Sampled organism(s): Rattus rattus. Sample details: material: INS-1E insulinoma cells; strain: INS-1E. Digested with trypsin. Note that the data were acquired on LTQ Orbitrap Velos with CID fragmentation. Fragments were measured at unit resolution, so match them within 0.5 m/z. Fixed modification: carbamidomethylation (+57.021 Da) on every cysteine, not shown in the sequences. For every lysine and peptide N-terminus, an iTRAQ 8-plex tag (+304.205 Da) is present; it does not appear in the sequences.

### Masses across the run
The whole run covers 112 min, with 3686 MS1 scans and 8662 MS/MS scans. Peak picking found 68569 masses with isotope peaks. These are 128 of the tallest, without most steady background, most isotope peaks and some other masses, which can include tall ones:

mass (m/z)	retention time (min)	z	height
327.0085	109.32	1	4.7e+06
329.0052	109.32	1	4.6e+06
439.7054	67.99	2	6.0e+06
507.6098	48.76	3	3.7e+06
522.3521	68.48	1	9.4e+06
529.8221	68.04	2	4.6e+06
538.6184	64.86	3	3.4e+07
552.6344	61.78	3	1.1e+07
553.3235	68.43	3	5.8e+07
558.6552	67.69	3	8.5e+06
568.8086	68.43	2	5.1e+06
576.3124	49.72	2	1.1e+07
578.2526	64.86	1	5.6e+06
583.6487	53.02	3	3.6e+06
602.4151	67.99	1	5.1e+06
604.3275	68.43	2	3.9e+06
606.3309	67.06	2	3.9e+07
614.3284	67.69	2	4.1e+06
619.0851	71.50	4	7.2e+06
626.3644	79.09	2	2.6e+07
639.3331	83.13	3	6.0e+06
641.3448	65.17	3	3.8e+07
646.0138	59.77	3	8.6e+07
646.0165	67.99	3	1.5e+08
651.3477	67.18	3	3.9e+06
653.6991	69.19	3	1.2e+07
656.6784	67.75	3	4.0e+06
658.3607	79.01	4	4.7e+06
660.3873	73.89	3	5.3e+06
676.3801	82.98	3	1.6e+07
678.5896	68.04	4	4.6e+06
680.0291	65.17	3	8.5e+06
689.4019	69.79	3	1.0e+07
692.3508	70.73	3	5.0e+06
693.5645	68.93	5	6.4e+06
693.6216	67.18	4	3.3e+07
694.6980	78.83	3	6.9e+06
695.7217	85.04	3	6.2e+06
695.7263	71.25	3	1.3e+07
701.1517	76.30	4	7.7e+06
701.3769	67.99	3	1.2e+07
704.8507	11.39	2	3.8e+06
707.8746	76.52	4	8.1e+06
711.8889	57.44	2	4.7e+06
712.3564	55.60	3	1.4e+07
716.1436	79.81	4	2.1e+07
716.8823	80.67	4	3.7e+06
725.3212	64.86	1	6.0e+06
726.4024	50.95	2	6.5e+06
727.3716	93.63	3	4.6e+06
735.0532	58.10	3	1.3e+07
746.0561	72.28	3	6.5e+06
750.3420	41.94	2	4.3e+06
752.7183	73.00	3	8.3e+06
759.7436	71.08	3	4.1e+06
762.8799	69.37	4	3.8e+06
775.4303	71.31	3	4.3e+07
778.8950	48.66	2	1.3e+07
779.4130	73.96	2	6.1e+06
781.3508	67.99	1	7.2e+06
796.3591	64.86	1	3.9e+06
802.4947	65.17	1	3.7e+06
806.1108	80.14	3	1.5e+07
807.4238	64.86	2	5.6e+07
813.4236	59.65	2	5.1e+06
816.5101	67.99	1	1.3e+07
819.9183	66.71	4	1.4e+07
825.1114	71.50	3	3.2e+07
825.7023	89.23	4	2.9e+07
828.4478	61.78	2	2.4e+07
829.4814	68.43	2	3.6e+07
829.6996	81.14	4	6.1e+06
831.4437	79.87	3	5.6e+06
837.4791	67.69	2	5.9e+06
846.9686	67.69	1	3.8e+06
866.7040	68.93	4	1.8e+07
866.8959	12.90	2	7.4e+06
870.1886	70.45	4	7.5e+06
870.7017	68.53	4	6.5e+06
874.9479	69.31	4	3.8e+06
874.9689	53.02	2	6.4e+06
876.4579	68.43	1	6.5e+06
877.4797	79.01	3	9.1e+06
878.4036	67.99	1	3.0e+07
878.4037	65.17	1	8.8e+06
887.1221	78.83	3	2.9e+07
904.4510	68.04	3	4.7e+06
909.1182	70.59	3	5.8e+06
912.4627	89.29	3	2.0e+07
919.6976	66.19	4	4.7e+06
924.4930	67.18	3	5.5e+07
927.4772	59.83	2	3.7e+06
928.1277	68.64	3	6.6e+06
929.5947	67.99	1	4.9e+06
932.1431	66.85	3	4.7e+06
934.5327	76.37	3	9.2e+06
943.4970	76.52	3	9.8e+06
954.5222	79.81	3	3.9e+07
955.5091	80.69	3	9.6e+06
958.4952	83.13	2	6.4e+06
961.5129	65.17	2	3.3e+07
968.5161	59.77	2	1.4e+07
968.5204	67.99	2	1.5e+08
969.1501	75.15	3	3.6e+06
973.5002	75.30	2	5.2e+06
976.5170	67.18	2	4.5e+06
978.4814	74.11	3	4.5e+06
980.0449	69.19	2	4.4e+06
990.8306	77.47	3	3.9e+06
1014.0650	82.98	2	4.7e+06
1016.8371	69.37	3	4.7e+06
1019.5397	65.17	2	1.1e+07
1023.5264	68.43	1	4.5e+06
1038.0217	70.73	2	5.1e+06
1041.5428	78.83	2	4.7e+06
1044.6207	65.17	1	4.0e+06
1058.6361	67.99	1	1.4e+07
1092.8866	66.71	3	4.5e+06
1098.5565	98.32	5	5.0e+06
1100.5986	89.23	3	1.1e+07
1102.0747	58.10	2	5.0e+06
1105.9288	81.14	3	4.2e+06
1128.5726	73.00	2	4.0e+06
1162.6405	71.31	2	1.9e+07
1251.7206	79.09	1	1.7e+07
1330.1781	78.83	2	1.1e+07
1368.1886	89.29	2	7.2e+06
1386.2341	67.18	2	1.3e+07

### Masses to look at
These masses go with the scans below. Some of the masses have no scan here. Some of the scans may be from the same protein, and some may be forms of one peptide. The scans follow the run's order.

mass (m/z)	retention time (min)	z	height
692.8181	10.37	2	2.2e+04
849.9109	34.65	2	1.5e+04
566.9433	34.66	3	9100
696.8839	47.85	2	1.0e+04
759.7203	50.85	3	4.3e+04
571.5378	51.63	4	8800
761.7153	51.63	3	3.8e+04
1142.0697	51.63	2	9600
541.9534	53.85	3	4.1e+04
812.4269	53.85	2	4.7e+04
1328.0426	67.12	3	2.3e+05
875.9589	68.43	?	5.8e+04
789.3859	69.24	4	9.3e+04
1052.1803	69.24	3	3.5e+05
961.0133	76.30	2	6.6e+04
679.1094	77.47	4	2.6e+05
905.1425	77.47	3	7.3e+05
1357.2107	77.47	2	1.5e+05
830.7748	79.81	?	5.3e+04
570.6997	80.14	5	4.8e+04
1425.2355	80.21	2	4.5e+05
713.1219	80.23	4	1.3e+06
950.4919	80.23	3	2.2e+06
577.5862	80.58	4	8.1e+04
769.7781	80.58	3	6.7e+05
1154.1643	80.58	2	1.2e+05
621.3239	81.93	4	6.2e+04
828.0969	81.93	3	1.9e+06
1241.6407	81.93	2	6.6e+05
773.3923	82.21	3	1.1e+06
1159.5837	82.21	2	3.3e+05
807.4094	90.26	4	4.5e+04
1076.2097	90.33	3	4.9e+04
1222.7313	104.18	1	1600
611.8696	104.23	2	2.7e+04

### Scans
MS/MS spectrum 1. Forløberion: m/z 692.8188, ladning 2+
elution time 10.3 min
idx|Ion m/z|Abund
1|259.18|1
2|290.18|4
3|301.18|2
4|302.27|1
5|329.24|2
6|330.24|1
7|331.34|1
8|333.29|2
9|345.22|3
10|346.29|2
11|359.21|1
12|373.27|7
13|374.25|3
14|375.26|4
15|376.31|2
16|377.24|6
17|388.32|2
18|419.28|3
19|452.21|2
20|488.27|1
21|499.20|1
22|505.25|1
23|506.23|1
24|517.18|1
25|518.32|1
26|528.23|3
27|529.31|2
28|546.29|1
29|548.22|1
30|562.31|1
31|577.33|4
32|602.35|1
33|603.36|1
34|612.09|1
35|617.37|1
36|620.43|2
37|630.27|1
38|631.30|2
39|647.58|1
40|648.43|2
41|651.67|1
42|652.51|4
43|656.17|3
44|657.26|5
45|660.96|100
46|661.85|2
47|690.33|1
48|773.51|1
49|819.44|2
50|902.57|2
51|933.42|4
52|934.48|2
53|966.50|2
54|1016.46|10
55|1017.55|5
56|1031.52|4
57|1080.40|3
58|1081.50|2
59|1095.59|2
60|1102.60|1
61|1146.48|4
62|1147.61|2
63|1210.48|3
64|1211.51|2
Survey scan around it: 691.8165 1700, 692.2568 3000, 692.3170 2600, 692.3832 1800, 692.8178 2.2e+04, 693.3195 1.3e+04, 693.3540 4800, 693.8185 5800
Suggested sequence: M(+15.99)NEAAEEDR
Estimated probability: 0.85
Other candidates: anything else - 0.15
From: Protein IWS1 homolog (Iws1, Q3SWT4, Rattus norvegicus)
Identified fragments:
* 290.18 = y2
* 933.42 = y8
* 1210.48 = b8
* 419.28 = y3
* 966.50 = b6
* 934.48 = y8 iso1
* 1211.51 = b8 iso1

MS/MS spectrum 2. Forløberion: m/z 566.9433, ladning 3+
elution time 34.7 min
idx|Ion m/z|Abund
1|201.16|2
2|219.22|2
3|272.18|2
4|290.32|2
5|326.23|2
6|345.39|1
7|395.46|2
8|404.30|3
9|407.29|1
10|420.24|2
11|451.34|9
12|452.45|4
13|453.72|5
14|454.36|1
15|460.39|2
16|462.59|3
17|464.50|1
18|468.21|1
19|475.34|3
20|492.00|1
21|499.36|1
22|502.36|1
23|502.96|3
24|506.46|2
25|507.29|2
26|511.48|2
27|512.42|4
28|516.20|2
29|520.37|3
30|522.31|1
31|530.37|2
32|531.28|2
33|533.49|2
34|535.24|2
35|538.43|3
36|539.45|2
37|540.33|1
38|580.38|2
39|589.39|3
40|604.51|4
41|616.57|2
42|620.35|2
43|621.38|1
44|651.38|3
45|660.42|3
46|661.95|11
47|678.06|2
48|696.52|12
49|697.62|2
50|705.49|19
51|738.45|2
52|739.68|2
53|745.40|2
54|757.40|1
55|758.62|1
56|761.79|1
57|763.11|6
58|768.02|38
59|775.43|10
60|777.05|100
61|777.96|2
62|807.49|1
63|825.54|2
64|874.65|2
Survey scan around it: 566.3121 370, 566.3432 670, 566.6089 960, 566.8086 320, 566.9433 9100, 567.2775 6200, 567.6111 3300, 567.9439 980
Suggested sequence: M(+15.99)GAASSVDAEDGLR
Estimated probability: 0.90
From: alpha-1,2-Mannosidase (RGD1561496_predicted, A6ICT0, Rattus norvegicus)
Identified fragments:
* 775.43 = y7
* 763.11 = b13++
* 660.42 = y6
* 589.39 = y5
* 651.38 = b4
* 520.37 = b8++
* 460.39 = y4
* 580.38 = b3
* 738.45 = b5

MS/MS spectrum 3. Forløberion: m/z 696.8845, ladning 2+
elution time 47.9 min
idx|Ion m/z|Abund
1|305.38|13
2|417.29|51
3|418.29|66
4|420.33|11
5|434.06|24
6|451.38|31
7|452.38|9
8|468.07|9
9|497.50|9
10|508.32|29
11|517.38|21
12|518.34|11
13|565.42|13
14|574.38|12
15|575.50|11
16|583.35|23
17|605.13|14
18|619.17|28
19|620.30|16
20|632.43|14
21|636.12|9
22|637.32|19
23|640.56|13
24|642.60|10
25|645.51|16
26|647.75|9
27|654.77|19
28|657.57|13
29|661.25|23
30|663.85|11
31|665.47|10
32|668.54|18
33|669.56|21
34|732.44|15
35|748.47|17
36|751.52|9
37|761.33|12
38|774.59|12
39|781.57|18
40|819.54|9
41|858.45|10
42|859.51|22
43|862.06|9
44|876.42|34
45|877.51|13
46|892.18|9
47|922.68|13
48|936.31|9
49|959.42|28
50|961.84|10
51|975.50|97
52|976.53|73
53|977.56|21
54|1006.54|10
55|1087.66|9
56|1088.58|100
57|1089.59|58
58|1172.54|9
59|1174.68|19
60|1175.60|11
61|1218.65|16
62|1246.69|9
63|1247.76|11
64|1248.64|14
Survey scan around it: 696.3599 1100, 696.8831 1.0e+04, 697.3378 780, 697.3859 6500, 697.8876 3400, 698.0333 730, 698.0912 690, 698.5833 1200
Suggested sequence: IVQESDLER
Estimated probability: 0.99
From: Alpha-1,3/1,6-mannosyltransferase ALG2 (Alg2, A6KJG8, Rattus norvegicus)
Identified fragments:
* 975.50 = y8
* 418.29 = b1
* 417.29 = y3
* 876.42 = y7
* 619.17 = y5
* 517.38 = b2
* 748.47 = y6
* 1218.65 = b8
* 645.51 = b3
* 877.51 = y7 iso1
* 774.59 = b4
* 858.45 = y7-H2O

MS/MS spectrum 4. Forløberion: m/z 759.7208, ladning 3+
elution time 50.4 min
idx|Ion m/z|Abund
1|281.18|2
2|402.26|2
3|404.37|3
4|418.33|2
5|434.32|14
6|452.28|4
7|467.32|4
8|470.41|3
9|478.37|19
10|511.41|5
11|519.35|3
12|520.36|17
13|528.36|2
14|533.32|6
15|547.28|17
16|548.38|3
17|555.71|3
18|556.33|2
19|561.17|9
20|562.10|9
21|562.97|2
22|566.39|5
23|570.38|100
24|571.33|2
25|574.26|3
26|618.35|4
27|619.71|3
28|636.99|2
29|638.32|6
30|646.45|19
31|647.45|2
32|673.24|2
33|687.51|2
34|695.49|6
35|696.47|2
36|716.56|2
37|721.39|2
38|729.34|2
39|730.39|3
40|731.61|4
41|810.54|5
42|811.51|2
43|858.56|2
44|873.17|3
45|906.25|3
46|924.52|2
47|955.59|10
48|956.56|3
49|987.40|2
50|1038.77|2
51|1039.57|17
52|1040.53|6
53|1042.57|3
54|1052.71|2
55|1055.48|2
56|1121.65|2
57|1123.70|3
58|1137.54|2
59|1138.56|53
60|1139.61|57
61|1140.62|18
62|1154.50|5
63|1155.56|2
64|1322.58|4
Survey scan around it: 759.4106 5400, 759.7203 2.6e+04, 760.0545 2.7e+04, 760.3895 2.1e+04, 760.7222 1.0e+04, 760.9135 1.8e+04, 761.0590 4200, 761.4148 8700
Suggested sequence: not identified

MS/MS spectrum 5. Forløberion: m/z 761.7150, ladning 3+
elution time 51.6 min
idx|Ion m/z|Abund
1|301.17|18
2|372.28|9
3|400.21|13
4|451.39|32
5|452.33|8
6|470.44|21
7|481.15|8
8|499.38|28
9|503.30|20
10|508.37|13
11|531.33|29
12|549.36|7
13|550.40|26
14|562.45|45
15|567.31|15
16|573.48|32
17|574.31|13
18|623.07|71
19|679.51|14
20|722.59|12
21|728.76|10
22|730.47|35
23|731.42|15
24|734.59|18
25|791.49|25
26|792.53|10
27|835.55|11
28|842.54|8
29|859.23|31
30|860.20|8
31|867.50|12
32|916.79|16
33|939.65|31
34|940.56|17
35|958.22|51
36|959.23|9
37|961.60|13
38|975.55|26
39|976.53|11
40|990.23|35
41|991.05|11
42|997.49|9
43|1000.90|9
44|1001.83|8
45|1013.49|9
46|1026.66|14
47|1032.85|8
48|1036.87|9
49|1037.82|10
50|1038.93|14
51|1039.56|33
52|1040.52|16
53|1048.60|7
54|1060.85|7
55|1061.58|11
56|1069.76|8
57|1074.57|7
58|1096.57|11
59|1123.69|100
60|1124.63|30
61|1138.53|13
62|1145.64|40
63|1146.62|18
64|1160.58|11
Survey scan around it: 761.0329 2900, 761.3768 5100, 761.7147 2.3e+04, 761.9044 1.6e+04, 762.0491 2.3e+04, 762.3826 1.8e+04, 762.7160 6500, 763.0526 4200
Suggested sequence: M(+15.99)DATANDVPSPYEVK + a sodium ion in place of a proton (+21.982 Da) (site open)
Estimated probability: 0.90
From: Protein disulfide-isomerase A3 (Pdia3, P11598, Rattus norvegicus)
Identified fragments:
* 1123.69 = y7
* 562.45 = y7++
* 451.39 = y1
* 859.23 = y13++
* 939.65 = y5
* 1124.63 = y7 iso1
* 531.33 = b7++
* 550.40 = y2
* 470.44 = y5++
* 940.56 = y5 iso1
* 916.79 = y14++ or b14++
* 567.31 = b2
* 1026.66 = y6
* 679.51 = y3
* 867.50 = b13++
* 1061.58 = b7
* 1160.58 = b8
* 842.54 = y4
* 549.36 = b2-H2O

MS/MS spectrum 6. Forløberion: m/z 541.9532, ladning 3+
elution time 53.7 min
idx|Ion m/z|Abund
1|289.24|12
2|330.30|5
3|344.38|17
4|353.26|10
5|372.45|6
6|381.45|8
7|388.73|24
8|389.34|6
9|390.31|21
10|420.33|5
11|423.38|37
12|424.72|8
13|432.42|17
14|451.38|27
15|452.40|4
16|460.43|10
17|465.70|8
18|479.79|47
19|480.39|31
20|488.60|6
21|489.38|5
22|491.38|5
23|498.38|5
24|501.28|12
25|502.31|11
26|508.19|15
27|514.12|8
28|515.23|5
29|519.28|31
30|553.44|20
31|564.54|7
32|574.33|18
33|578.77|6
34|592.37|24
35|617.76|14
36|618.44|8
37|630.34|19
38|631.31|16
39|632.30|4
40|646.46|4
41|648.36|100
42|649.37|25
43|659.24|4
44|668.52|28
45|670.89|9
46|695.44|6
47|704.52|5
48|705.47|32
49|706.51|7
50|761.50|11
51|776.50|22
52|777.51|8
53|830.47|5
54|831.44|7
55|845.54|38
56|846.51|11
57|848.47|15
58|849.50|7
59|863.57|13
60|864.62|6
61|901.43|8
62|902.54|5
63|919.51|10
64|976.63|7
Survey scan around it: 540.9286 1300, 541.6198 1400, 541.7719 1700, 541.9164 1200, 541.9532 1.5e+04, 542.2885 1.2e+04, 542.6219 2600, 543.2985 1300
Suggested sequence: DATIASLEETNR
Estimated probability: 0.99
From: Rho-associated protein kinase 2 (Rock2, Q62868, Rattus norvegicus)
Identified fragments:
* 648.36 = y5
* 479.79 = b7-H2O++
* 845.54 = b6-H2O
* 423.38 = b6-H2O++
* 705.47 = b4
* 519.28 = y4
* 668.52 = b10++
* 451.38 = y8-H2O++
* 649.37 = y5 iso1
* 592.37 = b3
* 776.50 = b5
* 390.31 = y3
* 553.44 = b8++
* 630.34 = y5-H2O
* 574.33 = b3-H2O
* 432.42 = b6++
* 848.47 = y7
* 617.76 = b9++
* 863.57 = b6
* 501.28 = y4-H2O
* 289.24 = y2
* 761.50 = y6
* 846.51 = b6-H2O iso1
* 460.43 = y8++
* 919.51 = y8
* 424.72 = y7++
* 777.51 = b5 iso1
* 381.45 = y6++
* 831.44 = y7-NH3
* 706.51 = b4 iso1
* 849.50 = y7 iso1
* 976.63 = b7
* 864.62 = b6 iso1
* 491.38 = b2
* 830.47 = y7-H2O
* 420.33 = b1

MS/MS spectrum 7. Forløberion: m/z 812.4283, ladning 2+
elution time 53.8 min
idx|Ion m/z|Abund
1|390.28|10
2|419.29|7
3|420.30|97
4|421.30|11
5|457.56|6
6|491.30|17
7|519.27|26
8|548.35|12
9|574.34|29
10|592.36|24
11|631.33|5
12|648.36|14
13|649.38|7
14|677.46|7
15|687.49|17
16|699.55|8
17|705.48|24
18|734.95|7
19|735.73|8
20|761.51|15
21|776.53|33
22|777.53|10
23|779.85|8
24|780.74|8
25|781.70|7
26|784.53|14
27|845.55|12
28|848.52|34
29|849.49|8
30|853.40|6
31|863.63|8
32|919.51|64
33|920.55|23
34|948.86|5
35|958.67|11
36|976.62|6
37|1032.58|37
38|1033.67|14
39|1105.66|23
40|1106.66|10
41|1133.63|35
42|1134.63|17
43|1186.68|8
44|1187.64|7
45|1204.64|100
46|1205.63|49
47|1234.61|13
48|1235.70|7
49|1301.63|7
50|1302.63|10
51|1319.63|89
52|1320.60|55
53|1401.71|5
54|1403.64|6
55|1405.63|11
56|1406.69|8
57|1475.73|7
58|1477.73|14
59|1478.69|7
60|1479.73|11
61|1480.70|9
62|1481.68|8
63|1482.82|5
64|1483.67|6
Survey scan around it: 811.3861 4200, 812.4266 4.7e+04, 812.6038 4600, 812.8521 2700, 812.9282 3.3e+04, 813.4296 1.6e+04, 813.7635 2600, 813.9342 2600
Same neutral mass as scan 6, at another charge and at about the same time. The peaks in common include scan 6's b6, b7, y3, y4, y5, y6, y7 and y8.
Suggested sequence: DATIASLEETNR
Estimated probability: 0.99
From: Rho-associated protein kinase 2 (Rock2, Q62868, Rattus norvegicus)
Identified fragments:
* 1204.64 = y11
* 420.30 = b1
* 919.51 = y8
* 1205.63 = y11 iso1
* 1032.58 = y9
* 1133.63 = y10
* 848.52 = y7
* 776.53 = b5
* 574.34 = b3-H2O
* 519.27 = y4
* 592.36 = b3
* 705.48 = b4
* 920.55 = y8 iso1
* 1105.66 = b8
* 687.49 = b4-H2O
* 491.30 = b2
* 1134.63 = y10 iso1
* 761.51 = y6
* 648.36 = y5
* 1033.67 = y9 iso1
* 1234.61 = b9
* 845.55 = b6-H2O
* 958.67 = b7-H2O
* 421.30 = b1 iso1
* 777.53 = b5 iso1
* 390.28 = y3
* 1106.66 = b8 iso1
* 849.49 = y7 iso1
* 1186.68 = y11-H2O
* 863.63 = b6
* 677.46 = a4
* 1235.70 = b9 iso1
* 649.38 = y5 iso1
* 976.62 = b7
* 631.33 = y5-NH3

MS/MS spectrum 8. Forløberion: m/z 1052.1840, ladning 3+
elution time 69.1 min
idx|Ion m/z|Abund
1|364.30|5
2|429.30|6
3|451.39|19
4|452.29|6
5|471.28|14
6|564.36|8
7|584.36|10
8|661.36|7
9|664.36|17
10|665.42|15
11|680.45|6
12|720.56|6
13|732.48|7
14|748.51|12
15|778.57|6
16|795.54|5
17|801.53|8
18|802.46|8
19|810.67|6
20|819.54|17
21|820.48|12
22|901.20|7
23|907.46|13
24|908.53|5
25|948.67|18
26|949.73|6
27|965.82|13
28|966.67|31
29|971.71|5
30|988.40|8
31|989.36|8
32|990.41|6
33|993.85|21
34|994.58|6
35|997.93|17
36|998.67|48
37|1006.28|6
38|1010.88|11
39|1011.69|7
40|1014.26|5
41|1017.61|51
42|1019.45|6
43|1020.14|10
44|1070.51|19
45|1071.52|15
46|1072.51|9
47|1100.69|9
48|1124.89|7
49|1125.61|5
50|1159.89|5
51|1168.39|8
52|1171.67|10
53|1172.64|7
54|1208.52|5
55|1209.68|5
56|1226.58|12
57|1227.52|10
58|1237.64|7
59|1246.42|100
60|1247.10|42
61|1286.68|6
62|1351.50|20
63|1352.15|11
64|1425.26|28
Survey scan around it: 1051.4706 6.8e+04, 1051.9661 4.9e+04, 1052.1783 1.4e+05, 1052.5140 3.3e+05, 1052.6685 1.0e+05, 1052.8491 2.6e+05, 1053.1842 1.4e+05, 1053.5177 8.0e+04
Suggested sequence: AGLDASPLAADTSYYQGVYSRPIM(+15.99)NSS
Estimated probability: 0.90
From: Hepatocyte nuclear factor 3-beta (Foxa2, P32182, Rattus norvegicus)
Identified fragments:
* 1246.42 = b21++
* 1247.10 = y23++
* 993.85 = b17++
* 1351.50 = b23++
* 1070.51 = y9
* 819.54 = b6
* 664.36 = y6
* 1071.52 = y9 iso1
* 907.46 = y8
* 820.48 = y7
* 1226.58 = y11
* 1171.67 = b10
* 1227.52 = y11 iso1
* 1100.69 = b9
* 1168.39 = b20++ or y21++
* 801.53 = b6-H2O
* 661.36 = b4
* 901.20 = b15++
* 732.48 = b5
* 1172.64 = b10 iso1
* 1286.68 = b11
* 908.53 = y8 iso1
* 1209.68 = y11-NH3
* 1208.52 = y11-H2O

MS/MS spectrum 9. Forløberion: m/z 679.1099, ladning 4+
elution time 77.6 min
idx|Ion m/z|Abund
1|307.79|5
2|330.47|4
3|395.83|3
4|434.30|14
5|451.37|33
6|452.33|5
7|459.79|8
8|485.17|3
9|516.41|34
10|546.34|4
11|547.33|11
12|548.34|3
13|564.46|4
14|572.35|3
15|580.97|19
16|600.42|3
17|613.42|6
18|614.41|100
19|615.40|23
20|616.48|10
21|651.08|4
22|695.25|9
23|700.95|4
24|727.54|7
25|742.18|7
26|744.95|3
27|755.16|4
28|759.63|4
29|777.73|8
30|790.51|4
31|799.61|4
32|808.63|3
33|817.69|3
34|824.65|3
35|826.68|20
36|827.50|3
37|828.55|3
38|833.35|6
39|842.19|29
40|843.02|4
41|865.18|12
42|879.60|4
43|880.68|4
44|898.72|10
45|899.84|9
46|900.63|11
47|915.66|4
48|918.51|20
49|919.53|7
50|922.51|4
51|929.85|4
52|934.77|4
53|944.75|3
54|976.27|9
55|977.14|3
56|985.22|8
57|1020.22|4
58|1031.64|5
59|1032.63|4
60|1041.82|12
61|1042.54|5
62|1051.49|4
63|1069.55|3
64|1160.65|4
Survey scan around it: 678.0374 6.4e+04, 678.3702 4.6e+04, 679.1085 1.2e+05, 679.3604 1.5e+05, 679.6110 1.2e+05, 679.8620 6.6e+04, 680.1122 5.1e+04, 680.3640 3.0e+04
Suggested sequence: ELQDQLEAEQYFSTLYK
Estimated probability: 0.99
From: Rho-associated protein kinase 2 (Rock2, Q62868, Rattus norvegicus) (or a close relative)
Identified fragments:
* 614.41 = y2
* 516.41 = b6++
* 451.37 = y1
* 842.19 = y11++
* 615.40 = y2 iso1
* 826.68 = b11++
* 918.51 = b5
* 580.97 = b7++
* 434.30 = b1
* 1041.82 = b15-H2O++
* 547.33 = b2
* 898.72 = y12++
* 727.54 = y3
* 919.53 = b5 iso1
* 613.42 = y7++
* 1031.64 = b6
* 452.33 = y1 iso1
* 790.51 = b4
* 915.66 = y5
* 1020.22 = y14++
* 1160.65 = b7
* 744.95 = b10++
* 548.34 = b2 iso1

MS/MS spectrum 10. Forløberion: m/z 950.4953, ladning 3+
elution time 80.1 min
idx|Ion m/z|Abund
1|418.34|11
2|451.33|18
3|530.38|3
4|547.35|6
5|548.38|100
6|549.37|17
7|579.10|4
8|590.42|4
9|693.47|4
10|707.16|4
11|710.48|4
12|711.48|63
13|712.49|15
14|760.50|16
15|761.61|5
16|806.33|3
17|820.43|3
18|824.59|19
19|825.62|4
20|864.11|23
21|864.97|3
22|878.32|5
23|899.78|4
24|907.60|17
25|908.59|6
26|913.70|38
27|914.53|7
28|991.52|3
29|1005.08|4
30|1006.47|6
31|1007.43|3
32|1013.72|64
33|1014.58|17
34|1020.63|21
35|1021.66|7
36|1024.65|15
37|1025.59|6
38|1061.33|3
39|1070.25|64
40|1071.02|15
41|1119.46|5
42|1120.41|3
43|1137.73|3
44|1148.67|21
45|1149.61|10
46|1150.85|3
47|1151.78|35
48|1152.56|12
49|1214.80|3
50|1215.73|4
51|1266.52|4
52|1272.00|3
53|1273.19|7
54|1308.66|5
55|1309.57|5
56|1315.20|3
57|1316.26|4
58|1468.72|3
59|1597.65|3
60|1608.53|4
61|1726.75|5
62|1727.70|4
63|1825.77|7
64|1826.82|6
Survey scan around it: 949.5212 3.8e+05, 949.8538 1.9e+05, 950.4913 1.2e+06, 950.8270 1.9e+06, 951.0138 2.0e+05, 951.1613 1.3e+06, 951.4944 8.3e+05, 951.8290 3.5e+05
Suggested sequence: LGDGLFLQCCEEVAELYPK
Estimated probability: 0.99
From: Isocitrate dehydrogenase [NAD] subunit beta, mitochondrial (Idh3B, Q68FX0, Rattus norvegicus)
Identified fragments:
* 548.38 = y2
* 1013.72 = b15++
* 1070.25 = b16++
* 711.48 = y3
* 913.70 = b13++
* 1151.78 = b17++
* 864.11 = b12++
* 1148.67 = b8
* 1020.63 = b7
* 824.59 = y4
* 451.33 = y1
* 549.37 = y2 iso1
* 907.60 = b6
* 760.50 = b5
* 1024.65 = y6
* 712.49 = y3 iso1
* 418.34 = b1
* 1149.61 = b8 iso1
* 1021.66 = b7 iso1
* 1825.77 = b13
* 1826.82 = b13 iso1
* 1025.59 = y6 iso1
* 908.59 = b6 iso1
* 1308.66 = b9
* 1309.57 = b9 iso1
* 1726.75 = b12
* 761.61 = b5 iso1
* 825.62 = y4 iso1
* 693.47 = y3-H2O
* 1727.70 = b12 iso1
* 590.42 = b3
* 530.38 = y2-H2O
* 1468.72 = b10
* 1597.65 = b11

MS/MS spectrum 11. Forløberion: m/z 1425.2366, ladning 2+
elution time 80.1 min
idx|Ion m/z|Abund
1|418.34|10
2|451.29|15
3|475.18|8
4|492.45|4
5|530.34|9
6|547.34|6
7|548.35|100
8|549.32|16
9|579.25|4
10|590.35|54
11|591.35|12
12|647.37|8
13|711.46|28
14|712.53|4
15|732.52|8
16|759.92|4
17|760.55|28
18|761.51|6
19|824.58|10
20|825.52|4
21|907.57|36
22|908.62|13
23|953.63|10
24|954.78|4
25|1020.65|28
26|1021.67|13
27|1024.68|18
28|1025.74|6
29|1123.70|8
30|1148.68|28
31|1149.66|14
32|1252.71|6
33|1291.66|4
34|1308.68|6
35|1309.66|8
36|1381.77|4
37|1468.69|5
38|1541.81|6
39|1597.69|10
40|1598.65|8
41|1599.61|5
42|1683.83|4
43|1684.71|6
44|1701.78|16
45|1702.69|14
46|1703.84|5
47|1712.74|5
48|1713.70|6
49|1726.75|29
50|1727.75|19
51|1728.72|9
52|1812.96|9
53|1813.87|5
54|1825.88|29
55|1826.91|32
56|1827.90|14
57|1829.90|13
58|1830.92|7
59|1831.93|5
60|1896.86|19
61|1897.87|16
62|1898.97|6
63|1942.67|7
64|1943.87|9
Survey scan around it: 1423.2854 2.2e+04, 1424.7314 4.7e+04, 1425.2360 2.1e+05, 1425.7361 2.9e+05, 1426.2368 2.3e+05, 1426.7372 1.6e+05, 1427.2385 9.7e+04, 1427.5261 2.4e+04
The same neutral mass as scan 10, at another charge and at about the same time. The peaks in common include that scan's b11, b12, b13, y1, y2, y3, y4 and y6.
Suggested sequence: LGDGLFLQCCEEVAELYPK
Estimated probability: 0.99
From: Isocitrate dehydrogenase [NAD] subunit beta, mitochondrial (Idh3B, Q68FX0, Rattus norvegicus)
Identified fragments:
* 548.35 = y2
* 590.35 = b3
* 907.57 = b6
* 1826.91 = b13 iso1
* 1726.75 = b12
* 1825.88 = b13
* 760.55 = b5
* 711.46 = y3
* 1020.65 = b7
* 1148.68 = b8
* 1727.75 = b12 iso1
* 1896.86 = b14
* 1024.68 = y6
* 1897.87 = b14 iso1
* 549.32 = y2 iso1
* 1701.78 = y11
* 451.29 = y1
* 1702.69 = y11 iso1
* 1149.66 = b8 iso1
* 1021.67 = b7 iso1
* 908.62 = b6 iso1
* 1829.90 = y12
* 591.35 = b3 iso1
* 1597.69 = b11
* 953.63 = y5
* 418.34 = b1
* 824.58 = y4
* 530.34 = y2-H2O
* 1598.65 = b11 iso1
* 647.37 = b4
* 475.18 = b2
* 732.52 = a5
* 1123.70 = y7
* 1830.92 = y12 iso1
* 761.51 = b5 iso1
* 1308.68 = b9
* 1025.74 = y6 iso1
* 1684.71 = y11-NH3
* 1252.71 = y8
* 1541.81 = y10
* 1468.69 = b10
* 1291.66 = b9-NH3
* 1381.77 = y9
* 712.53 = y3 iso1
* 954.78 = y5 iso1
* 825.52 = y4 iso1
* 1683.83 = y11-H2O

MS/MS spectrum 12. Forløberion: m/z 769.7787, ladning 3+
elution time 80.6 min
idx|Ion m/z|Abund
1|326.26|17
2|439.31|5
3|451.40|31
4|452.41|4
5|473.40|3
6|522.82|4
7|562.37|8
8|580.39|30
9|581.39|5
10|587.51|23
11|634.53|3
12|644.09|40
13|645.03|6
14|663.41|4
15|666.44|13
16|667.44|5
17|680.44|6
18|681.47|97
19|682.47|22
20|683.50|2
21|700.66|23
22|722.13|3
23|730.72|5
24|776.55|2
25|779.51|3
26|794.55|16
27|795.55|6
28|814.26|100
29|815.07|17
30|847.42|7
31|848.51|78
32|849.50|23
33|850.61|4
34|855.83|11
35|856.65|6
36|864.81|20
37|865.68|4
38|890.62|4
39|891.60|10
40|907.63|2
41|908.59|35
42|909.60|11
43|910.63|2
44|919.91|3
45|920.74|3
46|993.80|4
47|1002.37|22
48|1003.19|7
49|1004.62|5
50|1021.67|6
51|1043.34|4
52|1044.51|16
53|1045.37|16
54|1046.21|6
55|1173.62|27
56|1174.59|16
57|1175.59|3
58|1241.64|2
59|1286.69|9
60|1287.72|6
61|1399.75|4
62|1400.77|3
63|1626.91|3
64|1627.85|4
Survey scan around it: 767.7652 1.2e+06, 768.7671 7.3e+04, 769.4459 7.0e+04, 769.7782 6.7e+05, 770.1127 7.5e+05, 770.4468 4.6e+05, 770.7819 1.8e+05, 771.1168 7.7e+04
Suggested sequence: SELDVPVEILNITEK
Estimated probability: 0.99
From: Protein strawberry notch homolog 1 (Sbno1, Q5BJL5, Rattus norvegicus)
Identified fragments:
* 814.26 = b12++
* 681.47 = y3
* 848.51 = b5
* 644.09 = b9++
* 908.59 = y5
* 451.40 = y1
* 580.39 = y2
* 1173.62 = b8
* 849.50 = b5 iso1
* 587.51 = b8++
* 700.66 = b10++
* 682.47 = y3 iso1
* 864.81 = b13++
* 1174.59 = b8 iso1
* 794.55 = y4
* 1044.51 = b7
* 909.60 = y5 iso1
* 891.60 = y5-NH3
* 1286.69 = b9
* 562.37 = y2-H2O
* 1287.72 = b9 iso1
* 795.55 = y4 iso1
* 1021.67 = y6
* 581.39 = y2 iso1
* 730.72 = y10++
* 1004.62 = y6-NH3
* 663.41 = y3-H2O
* 452.41 = y1 iso1
* 522.82 = b7++
* 890.62 = y5-H2O
* 1399.75 = b10
* 1627.85 = b12 iso1
* 1626.91 = b12
* 1400.77 = b10 iso1
* 634.53 = b3
* 776.55 = y4-H2O

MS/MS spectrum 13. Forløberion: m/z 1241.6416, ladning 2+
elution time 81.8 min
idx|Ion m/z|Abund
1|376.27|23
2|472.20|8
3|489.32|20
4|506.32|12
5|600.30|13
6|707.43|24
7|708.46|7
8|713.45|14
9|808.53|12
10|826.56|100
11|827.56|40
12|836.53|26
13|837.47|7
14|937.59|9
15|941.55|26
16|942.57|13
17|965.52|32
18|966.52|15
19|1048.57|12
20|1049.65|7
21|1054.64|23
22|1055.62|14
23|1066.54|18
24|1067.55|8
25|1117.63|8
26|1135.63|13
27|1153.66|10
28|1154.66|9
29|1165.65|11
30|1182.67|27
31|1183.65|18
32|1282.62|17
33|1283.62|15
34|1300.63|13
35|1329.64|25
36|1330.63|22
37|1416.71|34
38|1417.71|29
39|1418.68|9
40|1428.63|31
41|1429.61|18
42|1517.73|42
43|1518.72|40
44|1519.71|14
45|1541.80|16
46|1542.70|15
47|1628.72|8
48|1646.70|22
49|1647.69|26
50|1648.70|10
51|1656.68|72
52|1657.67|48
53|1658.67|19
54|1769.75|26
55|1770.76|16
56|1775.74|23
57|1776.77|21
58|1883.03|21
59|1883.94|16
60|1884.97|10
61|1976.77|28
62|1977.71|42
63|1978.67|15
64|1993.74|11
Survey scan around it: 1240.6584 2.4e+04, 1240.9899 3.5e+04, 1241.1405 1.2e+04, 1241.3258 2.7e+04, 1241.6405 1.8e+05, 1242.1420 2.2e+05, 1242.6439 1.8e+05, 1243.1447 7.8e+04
Suggested sequence: ALW(+31.99)EETSFQLDLLQAEPR
Estimated probability: 0.90
From: Phosphoribosylformylglycinamidine synthase (Pfas, D4AB17, Rattus norvegicus)
Identified fragments:
* 826.56 = y7
* 1656.68 = b11
* 1657.67 = b11 iso1
* 1517.73 = y13
* 827.56 = y7 iso1
* 1518.72 = y13 iso1
* 1416.71 = y12
* 965.52 = b5
* 1428.63 = b9
* 1417.71 = y12 iso1
* 1182.67 = y10
* 1769.75 = b12
* 941.55 = y8
* 1647.69 = y14 iso1
* 836.53 = b4
* 1329.64 = y11
* 707.43 = b3
* 1775.74 = y15
* 376.27 = b1
* 1054.64 = y9
* 1646.70 = y14
* 1330.63 = y11 iso1
* 1776.77 = y15 iso1
* 1883.03 = b13
* 489.32 = b2
* 1429.61 = b9 iso1
* 1183.65 = y10 iso1
* 1066.54 = b6
* 1282.62 = b8-H2O
* 1541.80 = b10
* 1883.94 = b13 iso1
* 1770.76 = b12 iso1
* 1283.62 = b8-H2O iso1
* 966.52 = b5 iso1
* 1542.70 = b10 iso1
* 713.45 = y6
* 1055.62 = y9 iso1
* 600.30 = y5
* 942.57 = y8 iso1
* 1135.63 = b7-H2O
* 1300.63 = b8
* 1048.57 = b6-H2O
* 808.53 = a4 or y7-H2O
* 1165.65 = y10-NH3
* 1993.74 = y16
* 1153.66 = b7
* 937.59 = a5
* 1154.66 = b7 iso1
* 472.20 = y4
* 1067.55 = b6 iso1
* 837.47 = b4 iso1
* 1049.65 = b6-H2O iso1
* 708.46 = b3 iso1

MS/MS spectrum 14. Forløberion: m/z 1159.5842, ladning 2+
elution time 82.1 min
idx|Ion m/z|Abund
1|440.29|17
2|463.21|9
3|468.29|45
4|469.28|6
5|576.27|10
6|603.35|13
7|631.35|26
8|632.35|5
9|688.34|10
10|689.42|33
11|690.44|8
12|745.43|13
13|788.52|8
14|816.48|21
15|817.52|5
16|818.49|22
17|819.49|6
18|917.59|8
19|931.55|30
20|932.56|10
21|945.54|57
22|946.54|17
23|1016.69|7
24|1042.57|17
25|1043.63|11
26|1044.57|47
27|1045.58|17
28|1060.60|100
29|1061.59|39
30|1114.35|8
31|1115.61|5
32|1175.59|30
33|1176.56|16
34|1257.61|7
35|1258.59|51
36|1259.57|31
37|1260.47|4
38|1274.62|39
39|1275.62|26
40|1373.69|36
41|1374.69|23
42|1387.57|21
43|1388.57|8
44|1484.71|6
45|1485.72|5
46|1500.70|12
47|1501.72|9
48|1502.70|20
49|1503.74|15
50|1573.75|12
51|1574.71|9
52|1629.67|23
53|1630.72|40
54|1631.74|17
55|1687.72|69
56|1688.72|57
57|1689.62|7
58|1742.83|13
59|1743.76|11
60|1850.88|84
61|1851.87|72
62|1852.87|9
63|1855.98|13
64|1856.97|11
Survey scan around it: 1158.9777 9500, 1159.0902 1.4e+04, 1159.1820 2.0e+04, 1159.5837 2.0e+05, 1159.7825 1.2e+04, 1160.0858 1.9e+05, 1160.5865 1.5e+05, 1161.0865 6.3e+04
Suggested sequence: YYGGAEVVDEIELLCQR
Estimated probability: 0.99
From: Serine hydroxymethyltransferase (Shmt2, A6HQW0, Rattus norvegicus)
Identified fragments:
* 1060.60 = y8
* 1850.88 = y16
* 1851.87 = y16 iso1
* 1687.72 = y15
* 945.54 = b6
* 1688.72 = y15 iso1
* 1258.59 = b9
* 1044.57 = b7
* 468.29 = b1
* 1630.72 = y14
* 1061.59 = y8 iso1
* 1274.62 = y10
* 1373.69 = y11
* 689.42 = y5
* 1259.57 = b9 iso1
* 1175.59 = y9
* 931.55 = y7
* 1275.62 = y10 iso1
* 631.35 = b2
* 1629.67 = b12
* 1374.69 = y11 iso1
* 818.49 = y6
* 1387.57 = b10
* 816.48 = b5
* 1502.70 = y12
* 1631.74 = y14 iso1
* 440.29 = a1
* 1042.57 = y8-H2O
* 946.54 = b6 iso1
* 1045.58 = b7 iso1
* 1176.56 = y9 iso1
* 1503.74 = y12 iso1
* 603.35 = a2
* 1742.83 = b13
* 745.43 = b4
* 1855.98 = b14
* 1500.70 = b11
* 1573.75 = y13
* 1043.63 = y8-H2O iso1
* 1743.76 = b13 iso1
* 1856.97 = b14 iso1
* 688.34 = b3
* 932.56 = y7 iso1
* 576.27 = y4
* 463.21 = y3
* 1574.71 = y13 iso1
* 1501.72 = b11 iso1
* 1388.57 = b10 iso1
* 690.44 = y5 iso1
* 788.52 = a5
* 1257.61 = y10-NH3
* 1016.69 = a7
* 819.49 = y6 iso1
* 1484.71 = y12-H2O
* 469.28 = b1 iso1
* 632.35 = b2 iso1
* 817.52 = b5 iso1
* 1115.61 = a8

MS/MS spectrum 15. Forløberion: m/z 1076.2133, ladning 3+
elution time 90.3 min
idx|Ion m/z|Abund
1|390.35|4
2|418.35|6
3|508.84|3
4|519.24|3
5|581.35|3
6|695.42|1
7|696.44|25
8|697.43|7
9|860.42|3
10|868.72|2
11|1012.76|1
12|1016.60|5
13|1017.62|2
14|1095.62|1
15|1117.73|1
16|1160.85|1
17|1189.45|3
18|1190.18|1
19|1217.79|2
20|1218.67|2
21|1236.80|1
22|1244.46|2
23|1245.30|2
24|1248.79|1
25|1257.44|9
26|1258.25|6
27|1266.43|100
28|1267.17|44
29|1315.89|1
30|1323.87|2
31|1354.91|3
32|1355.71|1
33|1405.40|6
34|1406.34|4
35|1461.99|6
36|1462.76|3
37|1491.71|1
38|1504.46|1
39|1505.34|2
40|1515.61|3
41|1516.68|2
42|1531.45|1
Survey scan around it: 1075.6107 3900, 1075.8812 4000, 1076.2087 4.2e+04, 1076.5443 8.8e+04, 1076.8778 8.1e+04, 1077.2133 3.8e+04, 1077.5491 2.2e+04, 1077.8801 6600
Suggested sequence: IYDPGGSTPLGEEVSAAFDRLVEENTR
Estimated probability: 0.99
From: TNFAIP3-interacting protein 1 (Tnip1, A6HEJ9, Rattus norvegicus)
Identified fragments:
* 1266.43 = y24++
* 696.44 = b3
* 1257.44 = y24-H2O++
* 697.43 = b3 iso1
* 418.35 = b1
* 1405.40 = y26++
* 1016.60 = y8
* 519.24 = y4
* 508.84 = y8++
* 1189.45 = y22++
* 581.35 = b2
* 1354.91 = b23++
* 1017.62 = y8 iso1
* 1323.87 = y25++
* 1217.79 = y23++
* 1095.62 = b8

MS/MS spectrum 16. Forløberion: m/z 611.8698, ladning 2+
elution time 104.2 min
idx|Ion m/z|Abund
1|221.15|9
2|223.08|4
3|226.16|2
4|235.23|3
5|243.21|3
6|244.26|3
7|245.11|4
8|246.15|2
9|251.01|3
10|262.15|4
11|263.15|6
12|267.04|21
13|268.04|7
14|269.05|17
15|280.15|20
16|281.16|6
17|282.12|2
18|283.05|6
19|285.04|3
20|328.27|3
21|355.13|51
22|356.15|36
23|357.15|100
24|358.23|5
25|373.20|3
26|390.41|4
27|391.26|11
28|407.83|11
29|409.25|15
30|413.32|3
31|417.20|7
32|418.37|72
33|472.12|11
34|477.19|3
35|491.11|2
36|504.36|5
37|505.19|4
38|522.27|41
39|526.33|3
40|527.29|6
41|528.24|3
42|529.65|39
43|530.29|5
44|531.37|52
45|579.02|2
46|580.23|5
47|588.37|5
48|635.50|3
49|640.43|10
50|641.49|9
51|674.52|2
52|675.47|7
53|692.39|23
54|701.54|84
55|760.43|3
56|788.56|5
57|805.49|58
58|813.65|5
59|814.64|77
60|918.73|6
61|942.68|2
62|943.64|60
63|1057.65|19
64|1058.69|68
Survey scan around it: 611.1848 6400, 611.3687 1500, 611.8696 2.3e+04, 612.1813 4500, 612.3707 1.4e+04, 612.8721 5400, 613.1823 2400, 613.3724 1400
Suggested sequence: ILGLLENF
Estimated probability: 0.99
From: Beta-catenin-like protein 1 (Ctnnbl1, Q4V8K2, Rattus norvegicus)
Identified fragments:
* 701.54 = b4
* 814.64 = b5
* 418.37 = b1
* 943.64 = b6
* 805.49 = y7
* 531.37 = b2
* 522.27 = y4
* 692.39 = y6
* 280.15 = y2
* 1057.65 = b7
* 409.25 = y3
* 391.26 = y3-H2O
* 263.15 = y2-NH3
* 504.36 = y4-H2O
* 588.37 = b3
* 262.15 = y2-H2O
* 390.41 = a1
* 635.50 = y5

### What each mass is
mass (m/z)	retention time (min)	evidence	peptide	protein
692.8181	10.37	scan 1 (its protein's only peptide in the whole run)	M(+15.99)NEAAEEDR	Iws1 (rests on one peptide)
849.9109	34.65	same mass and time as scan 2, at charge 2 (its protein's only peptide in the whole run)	M(+15.99)GAASSVDAEDGLR	alpha-1,2-Mannosidase (A6ICT0) (rests on one peptide)
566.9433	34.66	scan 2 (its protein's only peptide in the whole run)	M(+15.99)GAASSVDAEDGLR	alpha-1,2-Mannosidase (A6ICT0) (rests on one peptide)
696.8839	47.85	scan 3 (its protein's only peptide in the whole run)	IVQESDLER	Alg2 (rests on one peptide)
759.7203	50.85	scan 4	unlabelled	-
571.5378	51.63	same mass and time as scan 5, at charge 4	M(+15.99)DATANDVPSPYEVK, carrying a sodium ion in place of a proton (+21.982 Da) at an undetermined site	Pdia3
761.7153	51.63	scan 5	M(+15.99)DATANDVPSPYEVK with a sodium ion in place of a proton (+21.982 Da); the site is not settled	Pdia3
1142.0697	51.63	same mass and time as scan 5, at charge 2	M(+15.99)DATANDVPSPYEVK + a sodium ion in place of a proton (+21.982 Da) (site open)	Pdia3
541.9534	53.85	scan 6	DATIASLEETNR	Rock2
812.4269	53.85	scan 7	DATIASLEETNR	Rock2
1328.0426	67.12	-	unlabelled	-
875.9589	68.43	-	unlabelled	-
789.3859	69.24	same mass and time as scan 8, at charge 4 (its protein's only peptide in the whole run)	AGLDASPLAADTSYYQGVYSRPIM(+15.99)NSS	Foxa2 (rests on one peptide)
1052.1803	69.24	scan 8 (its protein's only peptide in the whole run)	AGLDASPLAADTSYYQGVYSRPIM(+15.99)NSS	Foxa2 (rests on one peptide)
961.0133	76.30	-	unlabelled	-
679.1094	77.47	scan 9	ELQDQLEAEQYFSTLYK	Rock2 (or a close relative)
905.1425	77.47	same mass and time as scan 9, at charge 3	ELQDQLEAEQYFSTLYK	Rock2 (or a close relative)
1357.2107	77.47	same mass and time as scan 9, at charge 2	ELQDQLEAEQYFSTLYK	Rock2 (or a close relative)
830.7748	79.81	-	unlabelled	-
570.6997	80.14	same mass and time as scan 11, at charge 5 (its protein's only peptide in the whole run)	LGDGLFLQCCEEVAELYPK	Idh3B (rests on one peptide)
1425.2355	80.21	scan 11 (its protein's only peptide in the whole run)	LGDGLFLQCCEEVAELYPK	Idh3B (rests on one peptide)
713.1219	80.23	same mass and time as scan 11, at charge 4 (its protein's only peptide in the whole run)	LGDGLFLQCCEEVAELYPK	Idh3B (rests on one peptide)
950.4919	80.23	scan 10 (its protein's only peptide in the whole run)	LGDGLFLQCCEEVAELYPK	Idh3B (rests on one peptide)
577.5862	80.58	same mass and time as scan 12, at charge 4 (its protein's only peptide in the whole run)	SELDVPVEILNITEK	Sbno1 (rests on one peptide)
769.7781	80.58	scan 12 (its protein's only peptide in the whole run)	SELDVPVEILNITEK	Sbno1 (rests on one peptide)
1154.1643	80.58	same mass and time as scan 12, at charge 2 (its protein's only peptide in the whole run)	SELDVPVEILNITEK	Sbno1 (rests on one peptide)
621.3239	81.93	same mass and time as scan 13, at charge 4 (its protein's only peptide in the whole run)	ALW(+31.99)EETSFQLDLLQAEPR	Pfas (rests on one peptide)
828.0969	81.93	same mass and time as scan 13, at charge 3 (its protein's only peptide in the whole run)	ALW(+31.99)EETSFQLDLLQAEPR	Pfas (rests on one peptide)
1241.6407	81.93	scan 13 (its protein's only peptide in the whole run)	ALW(+31.99)EETSFQLDLLQAEPR	Pfas (rests on one peptide)
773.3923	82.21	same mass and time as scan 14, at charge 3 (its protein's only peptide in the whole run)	YYGGAEVVDEIELLCQR	Shmt2 (rests on one peptide)
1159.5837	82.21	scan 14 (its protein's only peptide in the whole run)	YYGGAEVVDEIELLCQR	Shmt2 (rests on one peptide)
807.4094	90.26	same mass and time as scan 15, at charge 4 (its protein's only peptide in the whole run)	IYDPGGSTPLGEEVSAAFDRLVEENTR	Tnip1 (rests on one peptide)
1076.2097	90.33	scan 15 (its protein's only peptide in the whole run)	IYDPGGSTPLGEEVSAAFDRLVEENTR	Tnip1 (rests on one peptide)
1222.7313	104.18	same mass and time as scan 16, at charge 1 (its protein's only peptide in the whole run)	ILGLLENF	Ctnnbl1 (rests on one peptide)
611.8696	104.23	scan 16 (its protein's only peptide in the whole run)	ILGLLENF	Ctnnbl1 (rests on one peptide)

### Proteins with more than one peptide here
- Scans 6, 7 and 9: 2 peptides of Rho-associated protein kinase 2 (Rock2, Q62868, Rattus norvegicus). These scans cover residues 861-877 and 965-976 of its 1388 residues. 1 of the peptides could also come from a close relative.